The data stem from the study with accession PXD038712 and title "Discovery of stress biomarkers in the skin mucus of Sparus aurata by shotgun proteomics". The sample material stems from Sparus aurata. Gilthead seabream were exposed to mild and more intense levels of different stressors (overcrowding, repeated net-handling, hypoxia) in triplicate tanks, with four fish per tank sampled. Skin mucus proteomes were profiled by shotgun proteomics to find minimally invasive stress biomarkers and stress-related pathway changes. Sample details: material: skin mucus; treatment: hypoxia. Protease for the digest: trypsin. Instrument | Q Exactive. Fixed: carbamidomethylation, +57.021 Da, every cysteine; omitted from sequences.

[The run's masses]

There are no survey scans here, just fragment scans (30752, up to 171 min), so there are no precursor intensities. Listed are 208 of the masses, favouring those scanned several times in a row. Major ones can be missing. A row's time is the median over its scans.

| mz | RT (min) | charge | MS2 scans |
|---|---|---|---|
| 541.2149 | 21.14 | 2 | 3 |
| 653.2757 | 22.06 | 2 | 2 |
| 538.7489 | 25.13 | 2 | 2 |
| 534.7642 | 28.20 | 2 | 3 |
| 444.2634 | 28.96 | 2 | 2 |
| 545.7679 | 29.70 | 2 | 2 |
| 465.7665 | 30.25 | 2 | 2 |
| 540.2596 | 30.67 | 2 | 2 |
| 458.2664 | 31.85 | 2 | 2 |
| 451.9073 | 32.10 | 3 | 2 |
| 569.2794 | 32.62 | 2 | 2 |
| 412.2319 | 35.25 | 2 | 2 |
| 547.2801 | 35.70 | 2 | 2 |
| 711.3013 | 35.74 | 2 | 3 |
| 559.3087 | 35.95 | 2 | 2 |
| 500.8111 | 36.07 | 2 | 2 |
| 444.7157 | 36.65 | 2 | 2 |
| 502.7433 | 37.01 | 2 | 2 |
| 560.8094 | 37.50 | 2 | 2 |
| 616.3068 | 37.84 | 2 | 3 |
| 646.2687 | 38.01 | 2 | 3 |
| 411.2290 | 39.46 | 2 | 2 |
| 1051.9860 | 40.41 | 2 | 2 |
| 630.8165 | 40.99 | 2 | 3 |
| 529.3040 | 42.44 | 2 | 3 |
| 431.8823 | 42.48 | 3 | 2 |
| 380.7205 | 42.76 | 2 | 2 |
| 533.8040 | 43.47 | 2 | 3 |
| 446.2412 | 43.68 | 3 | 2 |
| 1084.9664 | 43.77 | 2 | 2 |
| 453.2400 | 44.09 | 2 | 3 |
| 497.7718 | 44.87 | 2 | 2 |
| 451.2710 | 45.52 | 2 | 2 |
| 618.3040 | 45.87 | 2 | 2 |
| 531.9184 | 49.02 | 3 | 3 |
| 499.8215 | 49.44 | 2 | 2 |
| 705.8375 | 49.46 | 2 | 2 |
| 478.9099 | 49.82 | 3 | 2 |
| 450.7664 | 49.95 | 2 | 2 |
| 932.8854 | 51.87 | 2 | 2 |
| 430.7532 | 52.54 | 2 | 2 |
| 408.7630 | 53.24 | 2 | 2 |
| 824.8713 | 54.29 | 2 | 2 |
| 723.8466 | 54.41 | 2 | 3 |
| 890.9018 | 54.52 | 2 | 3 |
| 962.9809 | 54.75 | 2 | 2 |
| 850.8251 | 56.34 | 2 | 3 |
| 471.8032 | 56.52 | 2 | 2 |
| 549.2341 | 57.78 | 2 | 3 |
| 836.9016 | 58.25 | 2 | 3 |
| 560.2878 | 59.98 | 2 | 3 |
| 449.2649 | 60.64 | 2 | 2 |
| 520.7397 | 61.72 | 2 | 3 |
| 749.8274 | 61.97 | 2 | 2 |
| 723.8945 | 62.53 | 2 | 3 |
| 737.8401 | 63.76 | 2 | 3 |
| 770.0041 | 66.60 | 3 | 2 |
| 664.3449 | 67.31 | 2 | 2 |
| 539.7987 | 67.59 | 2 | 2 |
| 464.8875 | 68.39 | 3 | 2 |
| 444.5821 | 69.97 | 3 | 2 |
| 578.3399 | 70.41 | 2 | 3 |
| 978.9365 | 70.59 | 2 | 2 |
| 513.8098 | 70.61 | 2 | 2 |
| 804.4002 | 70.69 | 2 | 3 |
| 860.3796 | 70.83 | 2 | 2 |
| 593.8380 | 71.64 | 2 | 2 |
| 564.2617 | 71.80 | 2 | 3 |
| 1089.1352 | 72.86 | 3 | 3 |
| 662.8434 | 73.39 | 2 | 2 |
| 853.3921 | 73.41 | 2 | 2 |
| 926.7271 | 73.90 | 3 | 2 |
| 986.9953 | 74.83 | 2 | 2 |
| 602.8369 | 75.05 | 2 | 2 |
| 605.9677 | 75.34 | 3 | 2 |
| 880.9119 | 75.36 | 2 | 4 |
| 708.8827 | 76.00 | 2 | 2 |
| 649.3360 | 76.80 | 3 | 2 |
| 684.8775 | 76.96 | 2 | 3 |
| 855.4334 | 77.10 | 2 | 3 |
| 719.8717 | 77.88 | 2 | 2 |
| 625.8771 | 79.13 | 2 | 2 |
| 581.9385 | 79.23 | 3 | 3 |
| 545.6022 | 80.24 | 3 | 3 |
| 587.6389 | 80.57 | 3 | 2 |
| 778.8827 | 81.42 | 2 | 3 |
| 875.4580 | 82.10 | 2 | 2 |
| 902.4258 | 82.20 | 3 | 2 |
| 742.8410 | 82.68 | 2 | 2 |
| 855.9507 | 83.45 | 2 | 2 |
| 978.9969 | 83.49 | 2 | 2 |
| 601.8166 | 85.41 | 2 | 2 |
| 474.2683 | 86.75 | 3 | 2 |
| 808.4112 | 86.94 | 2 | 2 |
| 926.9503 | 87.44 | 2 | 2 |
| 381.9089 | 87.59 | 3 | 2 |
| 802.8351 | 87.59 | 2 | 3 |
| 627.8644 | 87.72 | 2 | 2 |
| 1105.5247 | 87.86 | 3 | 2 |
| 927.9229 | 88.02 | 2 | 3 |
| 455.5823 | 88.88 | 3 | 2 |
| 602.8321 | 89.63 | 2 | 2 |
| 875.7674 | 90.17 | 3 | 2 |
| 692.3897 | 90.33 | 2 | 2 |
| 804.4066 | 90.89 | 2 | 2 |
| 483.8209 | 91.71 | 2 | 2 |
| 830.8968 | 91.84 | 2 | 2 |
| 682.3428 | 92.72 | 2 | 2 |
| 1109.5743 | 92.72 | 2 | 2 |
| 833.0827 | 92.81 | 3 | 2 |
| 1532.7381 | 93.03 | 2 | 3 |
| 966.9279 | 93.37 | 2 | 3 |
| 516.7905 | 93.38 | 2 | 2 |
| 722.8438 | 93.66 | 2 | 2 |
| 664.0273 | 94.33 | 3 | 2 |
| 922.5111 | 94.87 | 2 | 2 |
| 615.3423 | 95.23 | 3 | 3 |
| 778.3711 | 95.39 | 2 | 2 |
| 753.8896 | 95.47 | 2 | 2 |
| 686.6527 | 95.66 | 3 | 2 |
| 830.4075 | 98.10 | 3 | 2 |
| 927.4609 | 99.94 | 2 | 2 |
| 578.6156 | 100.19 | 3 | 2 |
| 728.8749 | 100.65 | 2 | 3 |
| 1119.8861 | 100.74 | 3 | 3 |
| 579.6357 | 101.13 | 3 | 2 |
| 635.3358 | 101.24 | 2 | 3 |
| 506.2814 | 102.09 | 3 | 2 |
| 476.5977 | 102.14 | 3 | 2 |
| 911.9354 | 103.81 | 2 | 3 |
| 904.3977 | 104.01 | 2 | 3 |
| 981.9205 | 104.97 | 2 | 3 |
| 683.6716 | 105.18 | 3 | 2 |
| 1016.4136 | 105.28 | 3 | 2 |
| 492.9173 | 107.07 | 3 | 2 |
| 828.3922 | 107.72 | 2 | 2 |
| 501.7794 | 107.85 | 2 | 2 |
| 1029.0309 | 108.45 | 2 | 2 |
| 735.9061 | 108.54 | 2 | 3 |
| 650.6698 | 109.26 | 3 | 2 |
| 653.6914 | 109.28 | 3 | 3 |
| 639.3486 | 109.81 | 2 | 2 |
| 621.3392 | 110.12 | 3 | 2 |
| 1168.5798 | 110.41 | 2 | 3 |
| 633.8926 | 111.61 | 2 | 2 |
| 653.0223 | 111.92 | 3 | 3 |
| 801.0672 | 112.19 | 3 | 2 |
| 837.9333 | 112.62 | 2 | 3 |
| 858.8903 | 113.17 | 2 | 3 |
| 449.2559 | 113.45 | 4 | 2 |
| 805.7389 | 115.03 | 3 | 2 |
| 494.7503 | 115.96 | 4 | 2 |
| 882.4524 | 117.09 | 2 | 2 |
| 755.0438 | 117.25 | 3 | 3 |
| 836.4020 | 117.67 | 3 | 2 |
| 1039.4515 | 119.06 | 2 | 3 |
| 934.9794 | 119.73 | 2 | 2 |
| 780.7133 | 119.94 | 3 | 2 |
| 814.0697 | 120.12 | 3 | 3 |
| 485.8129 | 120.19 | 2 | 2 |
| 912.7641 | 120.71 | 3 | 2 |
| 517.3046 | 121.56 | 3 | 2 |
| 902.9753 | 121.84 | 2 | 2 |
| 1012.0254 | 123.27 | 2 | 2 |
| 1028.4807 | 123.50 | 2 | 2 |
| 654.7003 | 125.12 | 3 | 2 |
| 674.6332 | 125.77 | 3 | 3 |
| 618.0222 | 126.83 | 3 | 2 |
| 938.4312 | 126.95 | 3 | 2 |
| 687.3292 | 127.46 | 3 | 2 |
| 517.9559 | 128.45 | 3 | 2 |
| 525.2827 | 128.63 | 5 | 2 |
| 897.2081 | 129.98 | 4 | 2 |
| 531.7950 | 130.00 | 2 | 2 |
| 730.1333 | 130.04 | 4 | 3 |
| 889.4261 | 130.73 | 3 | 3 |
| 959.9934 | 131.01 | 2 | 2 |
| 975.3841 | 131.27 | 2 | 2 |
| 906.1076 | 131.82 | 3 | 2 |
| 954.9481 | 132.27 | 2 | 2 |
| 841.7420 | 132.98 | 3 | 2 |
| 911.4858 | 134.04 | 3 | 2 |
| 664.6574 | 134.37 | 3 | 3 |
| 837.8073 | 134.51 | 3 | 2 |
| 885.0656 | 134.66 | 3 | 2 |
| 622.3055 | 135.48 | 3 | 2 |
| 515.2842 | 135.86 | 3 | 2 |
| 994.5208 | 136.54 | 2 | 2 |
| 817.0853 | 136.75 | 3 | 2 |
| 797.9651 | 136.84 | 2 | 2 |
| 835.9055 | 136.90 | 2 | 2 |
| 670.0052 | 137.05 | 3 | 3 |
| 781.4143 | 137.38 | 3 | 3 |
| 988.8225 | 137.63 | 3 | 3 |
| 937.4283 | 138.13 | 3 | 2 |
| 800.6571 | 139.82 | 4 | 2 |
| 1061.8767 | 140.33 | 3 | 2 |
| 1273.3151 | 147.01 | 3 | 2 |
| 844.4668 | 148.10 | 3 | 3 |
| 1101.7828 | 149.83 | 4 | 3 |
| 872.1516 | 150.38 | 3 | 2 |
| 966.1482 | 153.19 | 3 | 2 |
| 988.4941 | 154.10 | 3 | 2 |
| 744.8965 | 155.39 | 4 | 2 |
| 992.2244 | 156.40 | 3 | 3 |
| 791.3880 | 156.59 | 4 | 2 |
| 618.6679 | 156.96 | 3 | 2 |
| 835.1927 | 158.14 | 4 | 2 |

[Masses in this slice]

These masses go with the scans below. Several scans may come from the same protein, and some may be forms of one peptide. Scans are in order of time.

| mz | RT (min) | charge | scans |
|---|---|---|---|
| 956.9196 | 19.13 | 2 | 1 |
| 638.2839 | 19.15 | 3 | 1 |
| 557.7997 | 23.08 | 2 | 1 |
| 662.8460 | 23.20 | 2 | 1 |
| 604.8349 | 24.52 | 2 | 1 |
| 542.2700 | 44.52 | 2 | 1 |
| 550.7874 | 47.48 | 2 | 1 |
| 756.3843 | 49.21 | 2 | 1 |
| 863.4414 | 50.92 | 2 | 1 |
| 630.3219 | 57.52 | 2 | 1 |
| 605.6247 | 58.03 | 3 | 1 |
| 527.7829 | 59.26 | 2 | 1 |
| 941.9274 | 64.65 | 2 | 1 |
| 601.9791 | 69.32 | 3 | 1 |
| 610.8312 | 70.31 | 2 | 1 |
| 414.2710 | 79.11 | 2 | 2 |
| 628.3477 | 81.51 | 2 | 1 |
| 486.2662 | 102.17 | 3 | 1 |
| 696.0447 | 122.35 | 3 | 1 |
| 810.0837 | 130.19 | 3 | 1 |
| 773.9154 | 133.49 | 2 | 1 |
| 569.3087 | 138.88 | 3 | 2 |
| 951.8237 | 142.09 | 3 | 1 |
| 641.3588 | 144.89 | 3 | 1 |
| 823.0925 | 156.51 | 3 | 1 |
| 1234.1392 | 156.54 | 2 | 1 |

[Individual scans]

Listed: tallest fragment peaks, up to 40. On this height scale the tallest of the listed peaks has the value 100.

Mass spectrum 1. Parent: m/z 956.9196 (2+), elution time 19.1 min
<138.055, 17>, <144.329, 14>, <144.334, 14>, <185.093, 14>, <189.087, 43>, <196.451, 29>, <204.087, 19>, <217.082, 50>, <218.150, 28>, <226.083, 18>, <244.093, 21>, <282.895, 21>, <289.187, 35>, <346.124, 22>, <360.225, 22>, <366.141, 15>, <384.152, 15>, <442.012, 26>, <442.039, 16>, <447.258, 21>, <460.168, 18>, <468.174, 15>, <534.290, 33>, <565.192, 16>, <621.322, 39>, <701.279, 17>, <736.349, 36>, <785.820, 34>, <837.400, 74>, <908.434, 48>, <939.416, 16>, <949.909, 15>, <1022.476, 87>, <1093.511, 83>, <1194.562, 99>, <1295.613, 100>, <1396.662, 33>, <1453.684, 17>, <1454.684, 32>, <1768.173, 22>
Fragment annotation:
y2: 218.150
y3: 289.187
y4: 360.225
y5: 447.258
y6: 534.290
y7: 621.322
y8: 736.349
y9: 837.400
y10: 908.434
y11: 1022.476
y12: 1093.511
y13: 1194.562
y14: 1295.613
y15: 1396.662
y16: 1453.684
b2: 217.082
b3: 346.124
b4: 460.168
b7-18: 701.279
a2: 189.087
int EN-18: 226.083
int EN: 244.093
Match: SEENGTTTANATDSSSAAAK (confidence 99%)

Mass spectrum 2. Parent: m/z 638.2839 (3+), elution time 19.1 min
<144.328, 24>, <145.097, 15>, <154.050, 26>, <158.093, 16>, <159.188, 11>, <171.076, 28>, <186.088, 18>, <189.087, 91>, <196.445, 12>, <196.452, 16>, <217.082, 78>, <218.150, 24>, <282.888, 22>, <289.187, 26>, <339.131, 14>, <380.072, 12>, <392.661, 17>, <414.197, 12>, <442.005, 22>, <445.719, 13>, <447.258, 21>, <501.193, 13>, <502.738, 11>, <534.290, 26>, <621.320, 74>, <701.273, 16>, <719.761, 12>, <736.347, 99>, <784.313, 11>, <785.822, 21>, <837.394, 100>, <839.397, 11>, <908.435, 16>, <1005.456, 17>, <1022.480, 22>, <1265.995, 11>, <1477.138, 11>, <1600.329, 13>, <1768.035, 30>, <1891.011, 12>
The same neutral mass as scan 1, at another charge and at about the same time. Recurring here: that scan's y3, y5, y6, y7, y8, y9, y10 and y11.
Fragment annotation:
y2: 218.150
y3: 289.187
y3^2: 145.097
y5: 447.258
y6: 534.290
y7: 621.320
y8: 736.347
y9: 837.394
y10: 908.435
y11: 1022.480
b2: 217.082
y10-18^2: 445.719
y11-17: 1005.456
y11-18^2: 502.738
b7-18: 701.273
a2: 189.087
int AN-28: 158.093
int AN: 186.088
Match: SEENGTTTANATDSSSAAAK (confidence 99%)

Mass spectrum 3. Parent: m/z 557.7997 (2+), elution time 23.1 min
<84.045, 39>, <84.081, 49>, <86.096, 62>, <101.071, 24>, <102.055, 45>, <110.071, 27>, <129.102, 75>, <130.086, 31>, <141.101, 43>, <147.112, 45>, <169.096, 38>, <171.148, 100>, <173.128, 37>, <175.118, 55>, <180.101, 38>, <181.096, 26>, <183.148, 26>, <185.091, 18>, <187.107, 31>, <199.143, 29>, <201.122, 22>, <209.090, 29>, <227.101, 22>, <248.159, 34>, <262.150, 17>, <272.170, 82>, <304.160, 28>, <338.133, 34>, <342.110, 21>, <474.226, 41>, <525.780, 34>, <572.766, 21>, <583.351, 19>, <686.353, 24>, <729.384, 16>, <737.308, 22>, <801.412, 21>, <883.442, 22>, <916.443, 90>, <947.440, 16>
Fragment annotation:
y1: 175.118
y2: 304.160
y6: 801.412
y7: 916.443
b2: 199.143
a2: 171.148
immonium E-18: 84.045
immonium L/I: 86.096
immonium Q: 101.071
immonium E: 102.055
Match: VVDQQQIER (confidence 90%)

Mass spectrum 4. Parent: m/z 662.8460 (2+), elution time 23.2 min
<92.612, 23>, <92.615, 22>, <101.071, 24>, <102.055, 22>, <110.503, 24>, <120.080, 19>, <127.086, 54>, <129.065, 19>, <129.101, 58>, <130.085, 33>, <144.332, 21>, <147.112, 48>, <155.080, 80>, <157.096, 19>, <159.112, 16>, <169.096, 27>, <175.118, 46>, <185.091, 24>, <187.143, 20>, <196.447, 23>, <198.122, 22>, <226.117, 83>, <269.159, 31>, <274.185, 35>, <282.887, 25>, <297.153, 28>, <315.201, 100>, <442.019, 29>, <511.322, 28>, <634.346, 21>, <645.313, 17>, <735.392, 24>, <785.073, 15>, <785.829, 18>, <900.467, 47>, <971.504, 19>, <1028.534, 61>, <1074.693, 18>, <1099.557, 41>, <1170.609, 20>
Fragment annotation:
y1: 147.112
y3: 315.201
y5: 511.322
y9: 900.467
y10: 971.504
y11: 1028.534
y12: 1099.557
y13: 1170.609
y14^2: 634.346
b2: 155.080
b3: 226.117
b4: 297.153
y1-18: 129.101
y1-17: 130.085
a2: 127.086
a3: 198.122
a4: 269.159
int AG: 129.065
int SP-28: 157.096
int PA: 169.096
int SP: 185.091
immonium Q: 101.071
Match: GPAAGASSQSPVPAK (confidence 99%)

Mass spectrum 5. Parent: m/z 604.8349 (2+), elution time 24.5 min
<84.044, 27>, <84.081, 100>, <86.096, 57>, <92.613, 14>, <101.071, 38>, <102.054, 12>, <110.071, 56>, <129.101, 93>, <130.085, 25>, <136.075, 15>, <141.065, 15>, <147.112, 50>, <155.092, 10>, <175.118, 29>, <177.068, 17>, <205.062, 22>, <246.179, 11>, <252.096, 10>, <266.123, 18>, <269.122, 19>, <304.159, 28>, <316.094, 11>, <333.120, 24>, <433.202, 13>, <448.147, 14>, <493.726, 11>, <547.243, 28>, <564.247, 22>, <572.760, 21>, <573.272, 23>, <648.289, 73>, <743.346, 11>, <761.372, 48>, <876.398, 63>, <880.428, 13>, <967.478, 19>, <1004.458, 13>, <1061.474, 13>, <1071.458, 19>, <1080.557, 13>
Fragment annotation:
y1: 147.112
y2: 246.179
y8: 967.478
y9: 1080.557
y1-18: 129.101
y1-17: 130.085
immonium Q-17: 84.044
immonium K-17: 84.081
immonium L/I: 86.096
immonium Q: 101.071
immonium Y: 136.075
Match: KLNNQYTTVK (confidence 90%)
Further peaks fit a co-eluting peptide: M[Oxidation]GQDLTNEER (2+, m/z 604.76): y1 175.118, b2 205.062, y2 304.159, b3 333.120, y3 433.202, b4 448.147, y8 1004.458

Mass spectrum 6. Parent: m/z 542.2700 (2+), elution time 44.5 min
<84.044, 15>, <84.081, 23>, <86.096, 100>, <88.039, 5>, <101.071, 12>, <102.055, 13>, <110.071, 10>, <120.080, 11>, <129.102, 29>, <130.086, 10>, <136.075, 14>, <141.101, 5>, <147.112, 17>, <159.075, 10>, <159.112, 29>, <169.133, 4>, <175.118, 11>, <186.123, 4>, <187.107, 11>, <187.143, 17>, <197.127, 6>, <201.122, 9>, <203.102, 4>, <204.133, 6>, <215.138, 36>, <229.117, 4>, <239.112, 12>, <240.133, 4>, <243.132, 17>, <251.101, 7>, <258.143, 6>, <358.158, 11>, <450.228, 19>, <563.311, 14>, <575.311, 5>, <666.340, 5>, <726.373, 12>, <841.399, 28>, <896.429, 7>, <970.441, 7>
Fragment annotation:
y1: 175.118
y4: 450.228
y5: 563.311
y6: 726.373
y7: 841.399
y8: 970.441
b2: 243.132
b3: 358.158
a2: 215.138
int IS: 201.122
immonium E-18: 84.044
immonium L/I: 86.096
immonium D: 88.039
immonium E: 102.055
immonium Y: 136.075
Match: LEDYISTSR (confidence 99%)

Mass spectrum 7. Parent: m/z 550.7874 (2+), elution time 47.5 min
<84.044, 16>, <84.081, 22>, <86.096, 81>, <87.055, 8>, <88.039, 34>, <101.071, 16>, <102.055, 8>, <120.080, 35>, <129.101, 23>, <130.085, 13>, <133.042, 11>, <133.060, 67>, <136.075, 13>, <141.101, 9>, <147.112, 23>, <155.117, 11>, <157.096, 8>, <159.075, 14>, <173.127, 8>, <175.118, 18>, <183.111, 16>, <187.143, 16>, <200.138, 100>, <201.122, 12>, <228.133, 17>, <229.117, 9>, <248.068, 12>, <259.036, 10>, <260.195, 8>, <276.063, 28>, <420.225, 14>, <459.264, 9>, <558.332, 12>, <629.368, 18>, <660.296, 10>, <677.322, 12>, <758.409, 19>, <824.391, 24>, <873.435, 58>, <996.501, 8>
Fragment annotation:
y1: 175.118
y4: 459.264
y5: 558.332
y6: 629.368
y7: 758.409
y8: 873.435
b2: 228.133
a1: 87.055
a2: 200.138
immonium E-18: 84.044
immonium L/I: 86.096
immonium D: 88.039
immonium E: 102.055
Match: NIDEAVNAVR (confidence 99%)

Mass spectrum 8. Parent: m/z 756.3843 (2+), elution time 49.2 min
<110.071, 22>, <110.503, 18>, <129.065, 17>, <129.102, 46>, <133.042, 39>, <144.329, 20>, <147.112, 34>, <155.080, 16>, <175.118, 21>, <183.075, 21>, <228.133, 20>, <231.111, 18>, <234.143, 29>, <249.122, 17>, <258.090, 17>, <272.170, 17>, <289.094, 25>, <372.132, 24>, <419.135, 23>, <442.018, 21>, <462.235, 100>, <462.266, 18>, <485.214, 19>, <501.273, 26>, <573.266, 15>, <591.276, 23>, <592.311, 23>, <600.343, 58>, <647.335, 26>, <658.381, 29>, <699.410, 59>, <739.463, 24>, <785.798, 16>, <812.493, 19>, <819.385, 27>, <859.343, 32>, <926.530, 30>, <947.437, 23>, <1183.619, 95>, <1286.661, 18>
Fragment annotation:
y1: 175.118
y2: 272.170
y4: 501.273
y5: 600.343
y6: 699.410
y7: 812.493
y8: 926.530
y10: 1183.619
y10^2: 592.311
y11-18^2: 647.335
b2-18: 183.075
int PCN: 372.132
int PCNI: 485.214
immonium C(cam): 133.042
Match: EAQPCNIVVTQPR (confidence 99%)
Further peaks fit a co-eluting peptide: EFCQQEVEPMSK (2+, m/z 756.33): y1 147.112, y2 234.143, y4 462.235, y5 591.276, y7 819.385, y8 947.437

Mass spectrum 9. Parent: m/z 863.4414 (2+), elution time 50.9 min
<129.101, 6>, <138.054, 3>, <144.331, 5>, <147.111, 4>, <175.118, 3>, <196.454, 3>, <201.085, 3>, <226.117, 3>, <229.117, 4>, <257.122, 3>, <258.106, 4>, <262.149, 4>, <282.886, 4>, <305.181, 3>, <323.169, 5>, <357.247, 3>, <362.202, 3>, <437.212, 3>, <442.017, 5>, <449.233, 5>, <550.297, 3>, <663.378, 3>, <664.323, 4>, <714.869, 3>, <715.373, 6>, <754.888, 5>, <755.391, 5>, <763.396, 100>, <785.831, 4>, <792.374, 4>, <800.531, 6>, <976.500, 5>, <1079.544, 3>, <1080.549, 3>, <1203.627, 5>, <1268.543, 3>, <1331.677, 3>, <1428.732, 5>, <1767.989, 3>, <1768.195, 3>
Fragment annotation:
y1: 147.111
y3: 305.181
y4: 362.202
y5: 449.233
y7: 664.323
y8: 792.374
y10: 976.500
y12: 1203.627
y13: 1331.677
y14: 1428.732
y14^2: 714.869
y15^2: 763.396
b2: 201.085
y1-18: 129.101
y15-17^2: 754.888
int PQ: 226.117
int PPQ: 323.169
int PPQN: 437.212
int PPQNL: 550.297
int PPQNLI: 663.378
y15-17^2 13C: 755.391
Match: AEPPQNLIAQSQSGTGK (confidence 99%)

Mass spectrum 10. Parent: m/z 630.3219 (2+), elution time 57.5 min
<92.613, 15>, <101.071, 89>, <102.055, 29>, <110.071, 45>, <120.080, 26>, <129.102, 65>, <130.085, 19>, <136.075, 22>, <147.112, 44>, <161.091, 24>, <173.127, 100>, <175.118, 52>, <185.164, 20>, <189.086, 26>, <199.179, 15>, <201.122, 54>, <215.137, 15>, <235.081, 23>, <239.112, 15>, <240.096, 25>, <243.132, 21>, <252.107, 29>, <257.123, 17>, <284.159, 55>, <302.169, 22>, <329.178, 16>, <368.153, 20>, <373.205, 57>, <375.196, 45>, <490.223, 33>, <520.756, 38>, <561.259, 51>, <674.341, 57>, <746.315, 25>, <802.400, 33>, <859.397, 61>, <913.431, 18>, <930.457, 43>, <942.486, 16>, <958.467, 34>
Fragment annotation:
y1: 147.112
y3: 373.205
y6: 746.315
y7: 859.397
y8: 958.467
b2: 189.086
b3: 302.169
y1-18: 129.102
y1-17: 130.085
b3-18: 284.159
a2: 161.091
immonium E: 102.055
Match: TSLVLEEDPEK (confidence 99%)

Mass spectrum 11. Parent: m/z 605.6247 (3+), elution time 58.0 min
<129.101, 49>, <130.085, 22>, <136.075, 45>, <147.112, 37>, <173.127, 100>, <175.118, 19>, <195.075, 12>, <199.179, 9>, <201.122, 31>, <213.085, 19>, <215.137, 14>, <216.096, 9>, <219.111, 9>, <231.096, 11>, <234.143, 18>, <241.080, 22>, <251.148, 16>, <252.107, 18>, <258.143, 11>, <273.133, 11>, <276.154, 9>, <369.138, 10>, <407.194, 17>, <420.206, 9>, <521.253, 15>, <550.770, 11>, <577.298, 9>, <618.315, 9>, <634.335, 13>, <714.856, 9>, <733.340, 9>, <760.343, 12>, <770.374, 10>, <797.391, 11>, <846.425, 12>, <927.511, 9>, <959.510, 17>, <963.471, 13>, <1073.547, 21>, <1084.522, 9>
Fragment annotation:
y1: 147.112
y2: 276.154
y3: 407.194
y5: 577.298
y9: 963.471
y10^2: 550.770
y13^2: 714.856
y1-18: 129.101
y1-17: 130.085
y2-18: 258.143
y14-17^2: 770.374
b2-18: 241.080
b3-18: 369.138
a2: 231.096
Match: EEQSQIHSEAVAVMEK (confidence 90%)

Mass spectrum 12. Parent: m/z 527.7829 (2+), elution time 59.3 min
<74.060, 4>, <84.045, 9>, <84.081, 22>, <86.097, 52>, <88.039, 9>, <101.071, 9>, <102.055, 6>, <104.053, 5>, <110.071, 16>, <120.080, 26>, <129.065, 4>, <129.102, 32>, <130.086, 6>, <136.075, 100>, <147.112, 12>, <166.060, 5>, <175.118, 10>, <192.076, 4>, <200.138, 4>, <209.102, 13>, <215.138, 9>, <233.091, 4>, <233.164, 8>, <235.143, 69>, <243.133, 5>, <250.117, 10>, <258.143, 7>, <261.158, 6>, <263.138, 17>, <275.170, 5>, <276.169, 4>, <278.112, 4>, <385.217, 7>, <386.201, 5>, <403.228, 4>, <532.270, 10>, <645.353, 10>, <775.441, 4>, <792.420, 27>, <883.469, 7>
Fragment annotation:
y1: 147.112
y2: 275.170
y3: 403.228
y4: 532.270
y5: 645.353
y6: 792.420
b2: 263.138
y1-18: 129.102
y1-17: 130.086
y2-17: 258.143
y3-18: 385.217
y3-17: 386.201
a2: 235.143
int LE-28: 215.138
int FL-28: 233.164
int LE: 243.133
int FL: 261.158
immonium E-18: 84.045
immonium K-17: 84.081
immonium L/I: 86.097
immonium Q: 101.071
immonium E: 102.055
immonium F: 120.080
immonium Y: 136.075
Match: YVFLEQQK (confidence 99%)

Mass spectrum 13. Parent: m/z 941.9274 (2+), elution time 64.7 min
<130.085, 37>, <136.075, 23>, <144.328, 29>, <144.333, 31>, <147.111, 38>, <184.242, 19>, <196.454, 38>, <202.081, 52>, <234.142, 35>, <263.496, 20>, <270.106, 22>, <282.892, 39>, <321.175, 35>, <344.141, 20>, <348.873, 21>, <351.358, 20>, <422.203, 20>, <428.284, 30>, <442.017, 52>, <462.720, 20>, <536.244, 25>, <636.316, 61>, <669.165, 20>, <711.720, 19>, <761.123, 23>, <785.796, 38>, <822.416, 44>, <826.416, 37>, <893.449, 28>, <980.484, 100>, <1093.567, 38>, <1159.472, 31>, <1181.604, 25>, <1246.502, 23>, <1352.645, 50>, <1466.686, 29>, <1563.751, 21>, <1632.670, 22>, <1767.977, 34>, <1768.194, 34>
Fragment annotation:
y1: 147.111
y2: 234.142
y3: 321.175
y6: 636.316
y8: 822.416
y9: 893.449
y10: 980.484
y11: 1093.567
y14: 1352.645
y15: 1466.686
y1-17: 130.085
b3-18: 270.106
b17-17: 1632.670
Match: ASEENGDSLSASVSDISSK (confidence 99%)

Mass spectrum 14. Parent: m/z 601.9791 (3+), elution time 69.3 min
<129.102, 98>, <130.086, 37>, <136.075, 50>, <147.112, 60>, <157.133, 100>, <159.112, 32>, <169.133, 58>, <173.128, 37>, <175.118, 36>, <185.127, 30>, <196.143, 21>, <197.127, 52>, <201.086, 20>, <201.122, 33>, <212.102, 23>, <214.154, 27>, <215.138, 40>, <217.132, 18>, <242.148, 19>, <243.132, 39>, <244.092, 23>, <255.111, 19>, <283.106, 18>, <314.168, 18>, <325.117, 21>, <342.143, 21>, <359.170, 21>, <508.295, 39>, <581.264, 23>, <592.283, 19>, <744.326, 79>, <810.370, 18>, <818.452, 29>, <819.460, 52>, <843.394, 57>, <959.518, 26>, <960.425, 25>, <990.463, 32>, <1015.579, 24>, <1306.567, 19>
Fragment annotation: none made
Match: unknown

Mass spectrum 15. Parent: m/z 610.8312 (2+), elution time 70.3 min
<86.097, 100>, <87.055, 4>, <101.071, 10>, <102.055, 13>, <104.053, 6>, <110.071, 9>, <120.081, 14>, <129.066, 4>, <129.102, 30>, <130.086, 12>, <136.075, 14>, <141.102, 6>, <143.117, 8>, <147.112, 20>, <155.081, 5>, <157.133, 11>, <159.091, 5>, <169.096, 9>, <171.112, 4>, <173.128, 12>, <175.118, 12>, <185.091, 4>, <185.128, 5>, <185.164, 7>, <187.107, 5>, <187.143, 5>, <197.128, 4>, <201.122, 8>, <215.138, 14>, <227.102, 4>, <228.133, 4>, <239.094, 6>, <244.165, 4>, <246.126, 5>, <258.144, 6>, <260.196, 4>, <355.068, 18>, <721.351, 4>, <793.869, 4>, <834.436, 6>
Fragment annotation:
y1: 147.112
y2: 260.196
y6: 721.351
y7: 834.436
b2: 187.107
y1-18: 129.102
y1-17: 130.086
b2-18: 169.096
immonium L/I: 86.097
immonium Q: 101.071
immonium M: 104.053
Match: VSSIIMDQSLK (confidence 99%)

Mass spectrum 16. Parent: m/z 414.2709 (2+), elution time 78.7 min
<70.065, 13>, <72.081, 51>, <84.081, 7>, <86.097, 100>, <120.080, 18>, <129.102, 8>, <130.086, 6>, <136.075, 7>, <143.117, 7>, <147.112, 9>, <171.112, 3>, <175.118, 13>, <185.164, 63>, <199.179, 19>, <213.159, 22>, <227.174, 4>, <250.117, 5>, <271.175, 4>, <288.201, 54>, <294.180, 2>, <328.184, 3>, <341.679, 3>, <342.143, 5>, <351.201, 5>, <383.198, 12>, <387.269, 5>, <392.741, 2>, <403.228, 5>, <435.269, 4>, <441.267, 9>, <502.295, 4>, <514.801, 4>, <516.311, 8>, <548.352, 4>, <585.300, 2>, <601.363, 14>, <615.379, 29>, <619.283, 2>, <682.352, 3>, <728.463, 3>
Fragment annotation:
y1: 175.118
y2: 288.201
y3: 403.228
y4: 516.311
y5: 615.379
y6: 728.463
b2: 213.159
y2-17: 271.175
a2: 185.164
int VLD: 328.184
int IVLD: 441.267
immonium V: 72.081
immonium L/I: 86.097
Match: VIVLDIR (confidence 80%); or LVIDVIR (confidence 5%)

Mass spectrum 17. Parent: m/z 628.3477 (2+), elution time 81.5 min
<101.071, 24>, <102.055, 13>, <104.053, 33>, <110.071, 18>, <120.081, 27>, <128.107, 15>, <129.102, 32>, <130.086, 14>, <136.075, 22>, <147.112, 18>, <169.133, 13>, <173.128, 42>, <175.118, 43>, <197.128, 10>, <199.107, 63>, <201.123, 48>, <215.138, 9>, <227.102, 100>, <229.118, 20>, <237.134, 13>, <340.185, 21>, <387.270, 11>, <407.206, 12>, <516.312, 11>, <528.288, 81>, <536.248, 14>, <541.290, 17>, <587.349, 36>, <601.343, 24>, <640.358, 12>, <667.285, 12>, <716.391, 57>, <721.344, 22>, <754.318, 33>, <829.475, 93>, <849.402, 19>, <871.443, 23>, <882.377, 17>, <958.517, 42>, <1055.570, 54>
Fragment annotation:
y1: 175.118
y3: 387.270
y4: 516.312
y5: 587.349
y6: 716.391
y7: 829.475
y8: 958.517
y9: 1055.570
y9^2: 528.288
b2: 201.123
a2: 173.128
int TP: 199.107
int PE: 227.102
int PEI: 340.185
immonium E: 102.055
Match: VTPEIEAELVR (confidence 99%)

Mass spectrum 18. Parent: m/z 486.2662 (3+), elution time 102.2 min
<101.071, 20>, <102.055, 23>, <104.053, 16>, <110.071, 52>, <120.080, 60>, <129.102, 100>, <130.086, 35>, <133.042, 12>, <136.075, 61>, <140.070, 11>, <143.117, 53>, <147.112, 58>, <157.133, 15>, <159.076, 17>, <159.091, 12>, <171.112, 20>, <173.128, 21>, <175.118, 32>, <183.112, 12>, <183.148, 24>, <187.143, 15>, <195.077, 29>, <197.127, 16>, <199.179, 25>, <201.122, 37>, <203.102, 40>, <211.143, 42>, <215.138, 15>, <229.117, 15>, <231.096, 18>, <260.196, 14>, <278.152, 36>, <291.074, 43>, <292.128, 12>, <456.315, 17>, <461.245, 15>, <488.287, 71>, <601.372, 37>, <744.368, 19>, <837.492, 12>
Fragment annotation:
y1: 147.112
y1-18: 129.102
y1-17: 130.086
immonium E: 102.055
Match: KPSIREANKDGGGK (confidence 60%)

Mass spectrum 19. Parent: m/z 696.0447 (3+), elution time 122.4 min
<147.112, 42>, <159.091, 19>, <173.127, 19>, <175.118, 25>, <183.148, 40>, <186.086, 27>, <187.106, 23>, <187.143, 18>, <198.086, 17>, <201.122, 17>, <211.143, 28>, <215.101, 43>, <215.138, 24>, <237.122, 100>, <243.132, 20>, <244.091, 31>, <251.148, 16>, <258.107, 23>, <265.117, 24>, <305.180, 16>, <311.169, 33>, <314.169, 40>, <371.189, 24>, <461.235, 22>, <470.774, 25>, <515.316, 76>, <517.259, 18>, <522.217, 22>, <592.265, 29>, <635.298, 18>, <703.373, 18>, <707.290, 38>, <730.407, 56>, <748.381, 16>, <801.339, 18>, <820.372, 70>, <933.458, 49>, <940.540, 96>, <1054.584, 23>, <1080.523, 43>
Fragment annotation:
y1: 147.112
y3: 305.180
y5: 515.316
y7: 730.407
y9: 940.540
y9^2: 470.774
y10: 1054.584
b2: 265.117
b4: 522.217
b5: 635.298
b6: 748.381
b8: 933.458
y4-17^2: 201.122
a2: 237.122
int PI-28: 183.148
int AN: 186.086
int PI: 211.143
int EL-28: 215.138
int EL: 243.132
int QE: 258.107
int VNP: 311.169
int QEL: 371.189
Match: TYQELIANVNPISQPLASK (confidence 99%)

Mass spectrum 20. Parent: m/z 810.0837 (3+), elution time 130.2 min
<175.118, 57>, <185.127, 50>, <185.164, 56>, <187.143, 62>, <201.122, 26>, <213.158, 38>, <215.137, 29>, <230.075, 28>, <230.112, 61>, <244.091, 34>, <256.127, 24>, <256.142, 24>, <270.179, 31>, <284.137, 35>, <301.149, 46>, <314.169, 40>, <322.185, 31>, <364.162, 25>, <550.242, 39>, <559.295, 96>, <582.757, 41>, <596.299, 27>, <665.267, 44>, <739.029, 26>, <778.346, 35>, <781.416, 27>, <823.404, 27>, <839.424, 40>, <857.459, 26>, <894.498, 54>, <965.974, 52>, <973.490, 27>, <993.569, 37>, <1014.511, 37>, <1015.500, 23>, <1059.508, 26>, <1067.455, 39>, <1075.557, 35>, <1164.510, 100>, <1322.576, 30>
Fragment annotation:
y3: 364.162
y4: 550.242
y5: 665.267
y6: 778.346
y9: 1067.455
y10: 1164.510
y10^2: 582.757
y12: 1322.576
b7: 781.416
b8: 894.498
b9: 993.569
int GTP: 256.127
int VIG: 270.179
int PQEQI: 596.299
Match: GIKPQEQIVIGTPGTMLDWCGK (confidence 90%)

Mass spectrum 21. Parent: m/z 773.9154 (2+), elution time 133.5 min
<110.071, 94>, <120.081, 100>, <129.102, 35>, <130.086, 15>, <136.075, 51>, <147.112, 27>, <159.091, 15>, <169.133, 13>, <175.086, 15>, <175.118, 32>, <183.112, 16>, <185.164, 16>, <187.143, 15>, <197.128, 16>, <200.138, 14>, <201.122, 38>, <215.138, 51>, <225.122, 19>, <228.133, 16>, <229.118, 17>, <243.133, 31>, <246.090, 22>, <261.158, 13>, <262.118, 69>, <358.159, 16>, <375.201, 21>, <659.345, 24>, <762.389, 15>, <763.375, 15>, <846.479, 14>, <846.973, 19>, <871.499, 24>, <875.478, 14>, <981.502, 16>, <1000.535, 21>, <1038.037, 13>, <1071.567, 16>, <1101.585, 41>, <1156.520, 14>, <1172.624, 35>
Fragment annotation:
y1: 175.118
y6: 659.345
y8: 871.499
y9: 1000.535
y10: 1101.585
y11: 1172.624
b2: 262.118
b3: 375.201
immonium F: 120.081
Match: FNIATEVIAENLGR (confidence 99%)

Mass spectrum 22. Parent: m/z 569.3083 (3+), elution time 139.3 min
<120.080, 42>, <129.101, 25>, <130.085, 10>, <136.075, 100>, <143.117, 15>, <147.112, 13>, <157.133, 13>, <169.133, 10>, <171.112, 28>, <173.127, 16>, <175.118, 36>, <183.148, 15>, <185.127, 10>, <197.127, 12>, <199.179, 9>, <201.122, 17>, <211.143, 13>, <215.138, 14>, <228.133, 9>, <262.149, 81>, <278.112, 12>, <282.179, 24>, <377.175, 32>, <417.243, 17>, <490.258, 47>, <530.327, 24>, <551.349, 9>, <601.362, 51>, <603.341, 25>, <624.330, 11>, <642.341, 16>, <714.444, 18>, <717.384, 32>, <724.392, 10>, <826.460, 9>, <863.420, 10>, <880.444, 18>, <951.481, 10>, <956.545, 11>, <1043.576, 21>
Fragment annotation:
y1: 175.118
y2: 262.149
y3: 377.175
y4: 490.258
y5: 603.341
y6: 717.384
y7: 880.444
y8: 951.481
b2: 215.138
b6: 642.341
b8: 826.460
y7-17: 863.420
b2-18: 197.127
b6-18: 624.330
int AL-28: 157.133
int TV-28: 173.127
int AL: 185.127
int TV: 201.122
int VQ: 228.133
int YN: 278.112
immonium Y: 136.075
Match: ITVQEALAYNLIDSR (confidence 99%)

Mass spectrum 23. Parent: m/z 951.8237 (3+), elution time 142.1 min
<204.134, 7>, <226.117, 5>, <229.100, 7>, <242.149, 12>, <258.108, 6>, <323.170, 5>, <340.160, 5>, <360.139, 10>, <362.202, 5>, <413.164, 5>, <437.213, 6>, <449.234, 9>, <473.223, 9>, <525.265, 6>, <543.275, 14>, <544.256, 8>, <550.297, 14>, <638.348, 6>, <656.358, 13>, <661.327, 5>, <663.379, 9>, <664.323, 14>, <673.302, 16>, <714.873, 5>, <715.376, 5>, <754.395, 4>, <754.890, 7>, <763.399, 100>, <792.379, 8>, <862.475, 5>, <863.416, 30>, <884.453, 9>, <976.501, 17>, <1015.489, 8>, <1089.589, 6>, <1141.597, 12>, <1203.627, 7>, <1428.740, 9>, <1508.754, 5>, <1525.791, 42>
Relative to scan 9, the neutral mass is about 1127.58 Da heavier. The peaks in common include scan 9's y5, y7, y8, y10, y12, y14, y14^2 and y15^2.
Fragment annotation:
y2: 204.134
y4: 362.202
y5: 449.234
y7: 664.323
y8: 792.379
y9: 863.416
y10: 976.501
y11: 1089.589
y12: 1203.627
y14: 1428.740
y14^2: 714.873
y15: 1525.791
y15^2: 763.399
b2: 242.149
b5: 543.275
b6: 656.358
b8: 884.453
b9: 1015.489
y15-17: 1508.754
y15-18^2: 754.395
y15-17^2: 754.890
b5-18: 525.265
b6-18: 638.348
int PQ: 226.117
int PM: 229.100
int QE: 258.108
int PPQ: 323.170
int PQN: 340.160
int PMM: 360.139
int PPQN: 437.213
int LPMM: 473.223
int PMMLA: 544.256
int PPQNL: 550.297
int PPQNLI: 663.379
int PMMLAE: 673.302
y14^2 13C: 715.376
Match: IQETALPMMLAEPPQNLIAQSQSGTGK (confidence 99%)

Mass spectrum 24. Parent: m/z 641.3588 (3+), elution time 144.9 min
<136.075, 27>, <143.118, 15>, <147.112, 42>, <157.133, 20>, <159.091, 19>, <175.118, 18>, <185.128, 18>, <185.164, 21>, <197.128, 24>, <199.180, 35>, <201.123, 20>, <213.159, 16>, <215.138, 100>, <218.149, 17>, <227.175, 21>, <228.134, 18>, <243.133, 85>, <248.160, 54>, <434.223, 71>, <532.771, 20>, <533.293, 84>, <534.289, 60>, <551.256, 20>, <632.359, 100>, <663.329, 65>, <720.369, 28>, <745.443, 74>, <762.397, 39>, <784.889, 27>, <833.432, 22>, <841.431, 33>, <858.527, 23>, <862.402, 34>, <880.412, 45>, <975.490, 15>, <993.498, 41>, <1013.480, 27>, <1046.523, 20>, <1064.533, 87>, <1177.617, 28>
Fragment annotation:
y1: 147.112
y2: 248.160
y4: 434.223
y5: 533.293
y6: 632.359
y7: 745.443
y8: 858.527
b5: 551.256
b8: 880.412
b9: 993.498
b10: 1064.533
b10^2: 532.771
b11: 1177.617
b8-18: 862.402
b9-18: 975.490
b10-18: 1046.523
int LA-28: 157.133
int LA: 185.128
int LV-28: 185.164
int LL-28: 199.180
int IS: 201.123
int LV: 213.159
int EL-28: 215.138
int LL: 227.175
int NL: 228.134
int EL: 243.133
Match: EGNLHISELALLVVGETK (confidence 99%)

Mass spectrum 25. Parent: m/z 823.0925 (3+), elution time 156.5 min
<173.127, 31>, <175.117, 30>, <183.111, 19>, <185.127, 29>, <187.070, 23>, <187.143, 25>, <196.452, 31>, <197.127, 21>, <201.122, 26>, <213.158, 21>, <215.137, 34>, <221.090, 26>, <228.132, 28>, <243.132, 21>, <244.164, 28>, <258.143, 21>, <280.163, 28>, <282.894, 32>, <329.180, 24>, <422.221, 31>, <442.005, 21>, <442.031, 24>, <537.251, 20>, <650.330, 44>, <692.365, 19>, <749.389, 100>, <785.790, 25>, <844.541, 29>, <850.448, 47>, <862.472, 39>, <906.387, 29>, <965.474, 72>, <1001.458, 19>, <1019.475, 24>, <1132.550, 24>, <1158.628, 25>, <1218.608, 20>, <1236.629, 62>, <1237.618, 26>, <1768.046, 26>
Fragment annotation:
y4: 422.221
y5: 537.251
y6: 650.330
y7: 749.389
y8: 850.448
y9: 965.474
y12: 1236.629
b2: 221.090
b11: 906.387
b12: 1019.475
b13: 1132.550
y12-18: 1218.608
b12-18: 1001.458
int GGL: 228.132
int VGT: 258.143
int GGLT: 329.180
Match: GYGEGGGGLTGLLVGTLDTVLDSTSK (confidence 90%)

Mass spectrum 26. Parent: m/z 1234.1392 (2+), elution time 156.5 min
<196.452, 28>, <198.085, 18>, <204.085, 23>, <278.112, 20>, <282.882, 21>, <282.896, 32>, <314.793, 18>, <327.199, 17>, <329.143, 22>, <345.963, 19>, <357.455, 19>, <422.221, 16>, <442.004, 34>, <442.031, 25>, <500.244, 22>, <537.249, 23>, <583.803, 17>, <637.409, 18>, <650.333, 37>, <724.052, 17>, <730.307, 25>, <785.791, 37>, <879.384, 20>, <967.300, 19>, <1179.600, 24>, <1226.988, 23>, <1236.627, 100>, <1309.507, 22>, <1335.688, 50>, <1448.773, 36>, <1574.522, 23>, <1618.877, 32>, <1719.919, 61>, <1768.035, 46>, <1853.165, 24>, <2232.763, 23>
Same neutral mass as scan 25, at another charge and at about the same time. Recurring here: that scan's y4, y5, y6 and y12.
Fragment annotation:
y4: 422.221
y5: 537.249
y6: 650.333
y11: 1179.600
y12: 1236.627
y13: 1335.688
y14: 1448.773
y16: 1618.877
y17: 1719.919
b3: 278.112
b9-18: 730.307
Match: GYGEGGGGLTGLLVGTLDTVLDSTSK (confidence 90%)

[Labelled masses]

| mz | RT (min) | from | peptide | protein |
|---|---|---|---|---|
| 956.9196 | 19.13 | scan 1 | SEENGTTTANATDSSSAAAK | DDX19B |
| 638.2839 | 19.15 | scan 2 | SEENGTTTANATDSSSAAAK | DDX19B |
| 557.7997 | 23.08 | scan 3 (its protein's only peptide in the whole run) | VVDQQQIER | ATRX (rests on one peptide) |
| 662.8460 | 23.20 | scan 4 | GPAAGASSQSPVPAK | USP8 |
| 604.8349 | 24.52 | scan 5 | KLNNQYTTVK | Envoplakin-like (A0A671TZM8) |
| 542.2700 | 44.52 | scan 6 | LEDYISTSR | SMC1A |
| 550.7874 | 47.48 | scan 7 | NIDEAVNAVR | EIF4G2 |
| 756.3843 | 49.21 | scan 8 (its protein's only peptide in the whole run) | EAQPCNIVVTQPR | DHX29 (rests on one peptide) |
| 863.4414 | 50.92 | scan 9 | AEPPQNLIAQSQSGTGK | DDX19B |
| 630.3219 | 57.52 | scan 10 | TSLVLEEDPEK | TBC1D8B |
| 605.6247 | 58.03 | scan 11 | EEQSQIHSEAVAVMEK | USP8 |
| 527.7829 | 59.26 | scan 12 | YVFLEQQK | Envoplakin-like (A0A671TZM8) |
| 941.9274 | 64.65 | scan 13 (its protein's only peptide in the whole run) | ASEENGDSLSASVSDISSK | ckap4 (rests on one peptide) |
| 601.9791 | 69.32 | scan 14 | unknown | - |
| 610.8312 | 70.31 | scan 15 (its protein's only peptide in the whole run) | VSSIIMDQSLK | MIF4GD (rests on one peptide) |
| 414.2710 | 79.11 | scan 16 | VIVLDIR (uncertain) | PSME2, if the peptide is right |
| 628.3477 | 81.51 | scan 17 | VTPEIEAELVR | Envoplakin-like (A0A671TZM8) |
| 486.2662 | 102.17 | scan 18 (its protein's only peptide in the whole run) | KPSIREANKDGGGK (uncertain) | rbbp8, if the peptide is right (rests on one peptide) |
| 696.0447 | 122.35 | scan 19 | TYQELIANVNPISQPLASK | NHP2 |
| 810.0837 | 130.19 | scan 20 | GIKPQEQIVIGTPGTMLDWCGK | DDX19B |
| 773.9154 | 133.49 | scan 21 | FNIATEVIAENLGR | fadd |
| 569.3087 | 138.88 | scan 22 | ITVQEALAYNLIDSR | Envoplakin-like (A0A671TZM8) |
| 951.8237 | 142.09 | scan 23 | IQETALPMMLAEPPQNLIAQSQSGTGK | DDX19B |
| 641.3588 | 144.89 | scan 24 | EGNLHISELALLVVGETK | Envoplakin-like (A0A671TZM8) |
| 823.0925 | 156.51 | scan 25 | GYGEGGGGLTGLLVGTLDTVLDSTSK | TBC1D8B |
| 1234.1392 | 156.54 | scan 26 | GYGEGGGGLTGLLVGTLDTVLDSTSK | TBC1D8B |

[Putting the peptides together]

- Scans 1, 2, 9, 20 and 23: 4 peptides of RNA helicase (DDX19B, A0A671WUJ4). These scans cover residues 29-48, 129-155 and 217-238 of its 490 residues.
- Scans 4 and 11: 2 peptides of Ubiquitin carboxyl-terminal hydrolase 8 (USP8, A0A671Y1Z4). These scans cover residues 407-421 and 476-491 of its 1082 residues.
- Scans 5, 12, 17, 22 and 24: 5 peptides of Envoplakin-like (LOC115575925, A0A671TZM8). These scans cover residues 400-409, 881-891, 1037-1044, 1440-1457 and 1626-1640 of its 1709 residues.
- Scans 10, 25 and 26: 2 peptides of TBC1 domain family member 8B (TBC1D8B, A0A671WVB4). These scans cover residues 33-58 and 128-138 of its 1145 residues.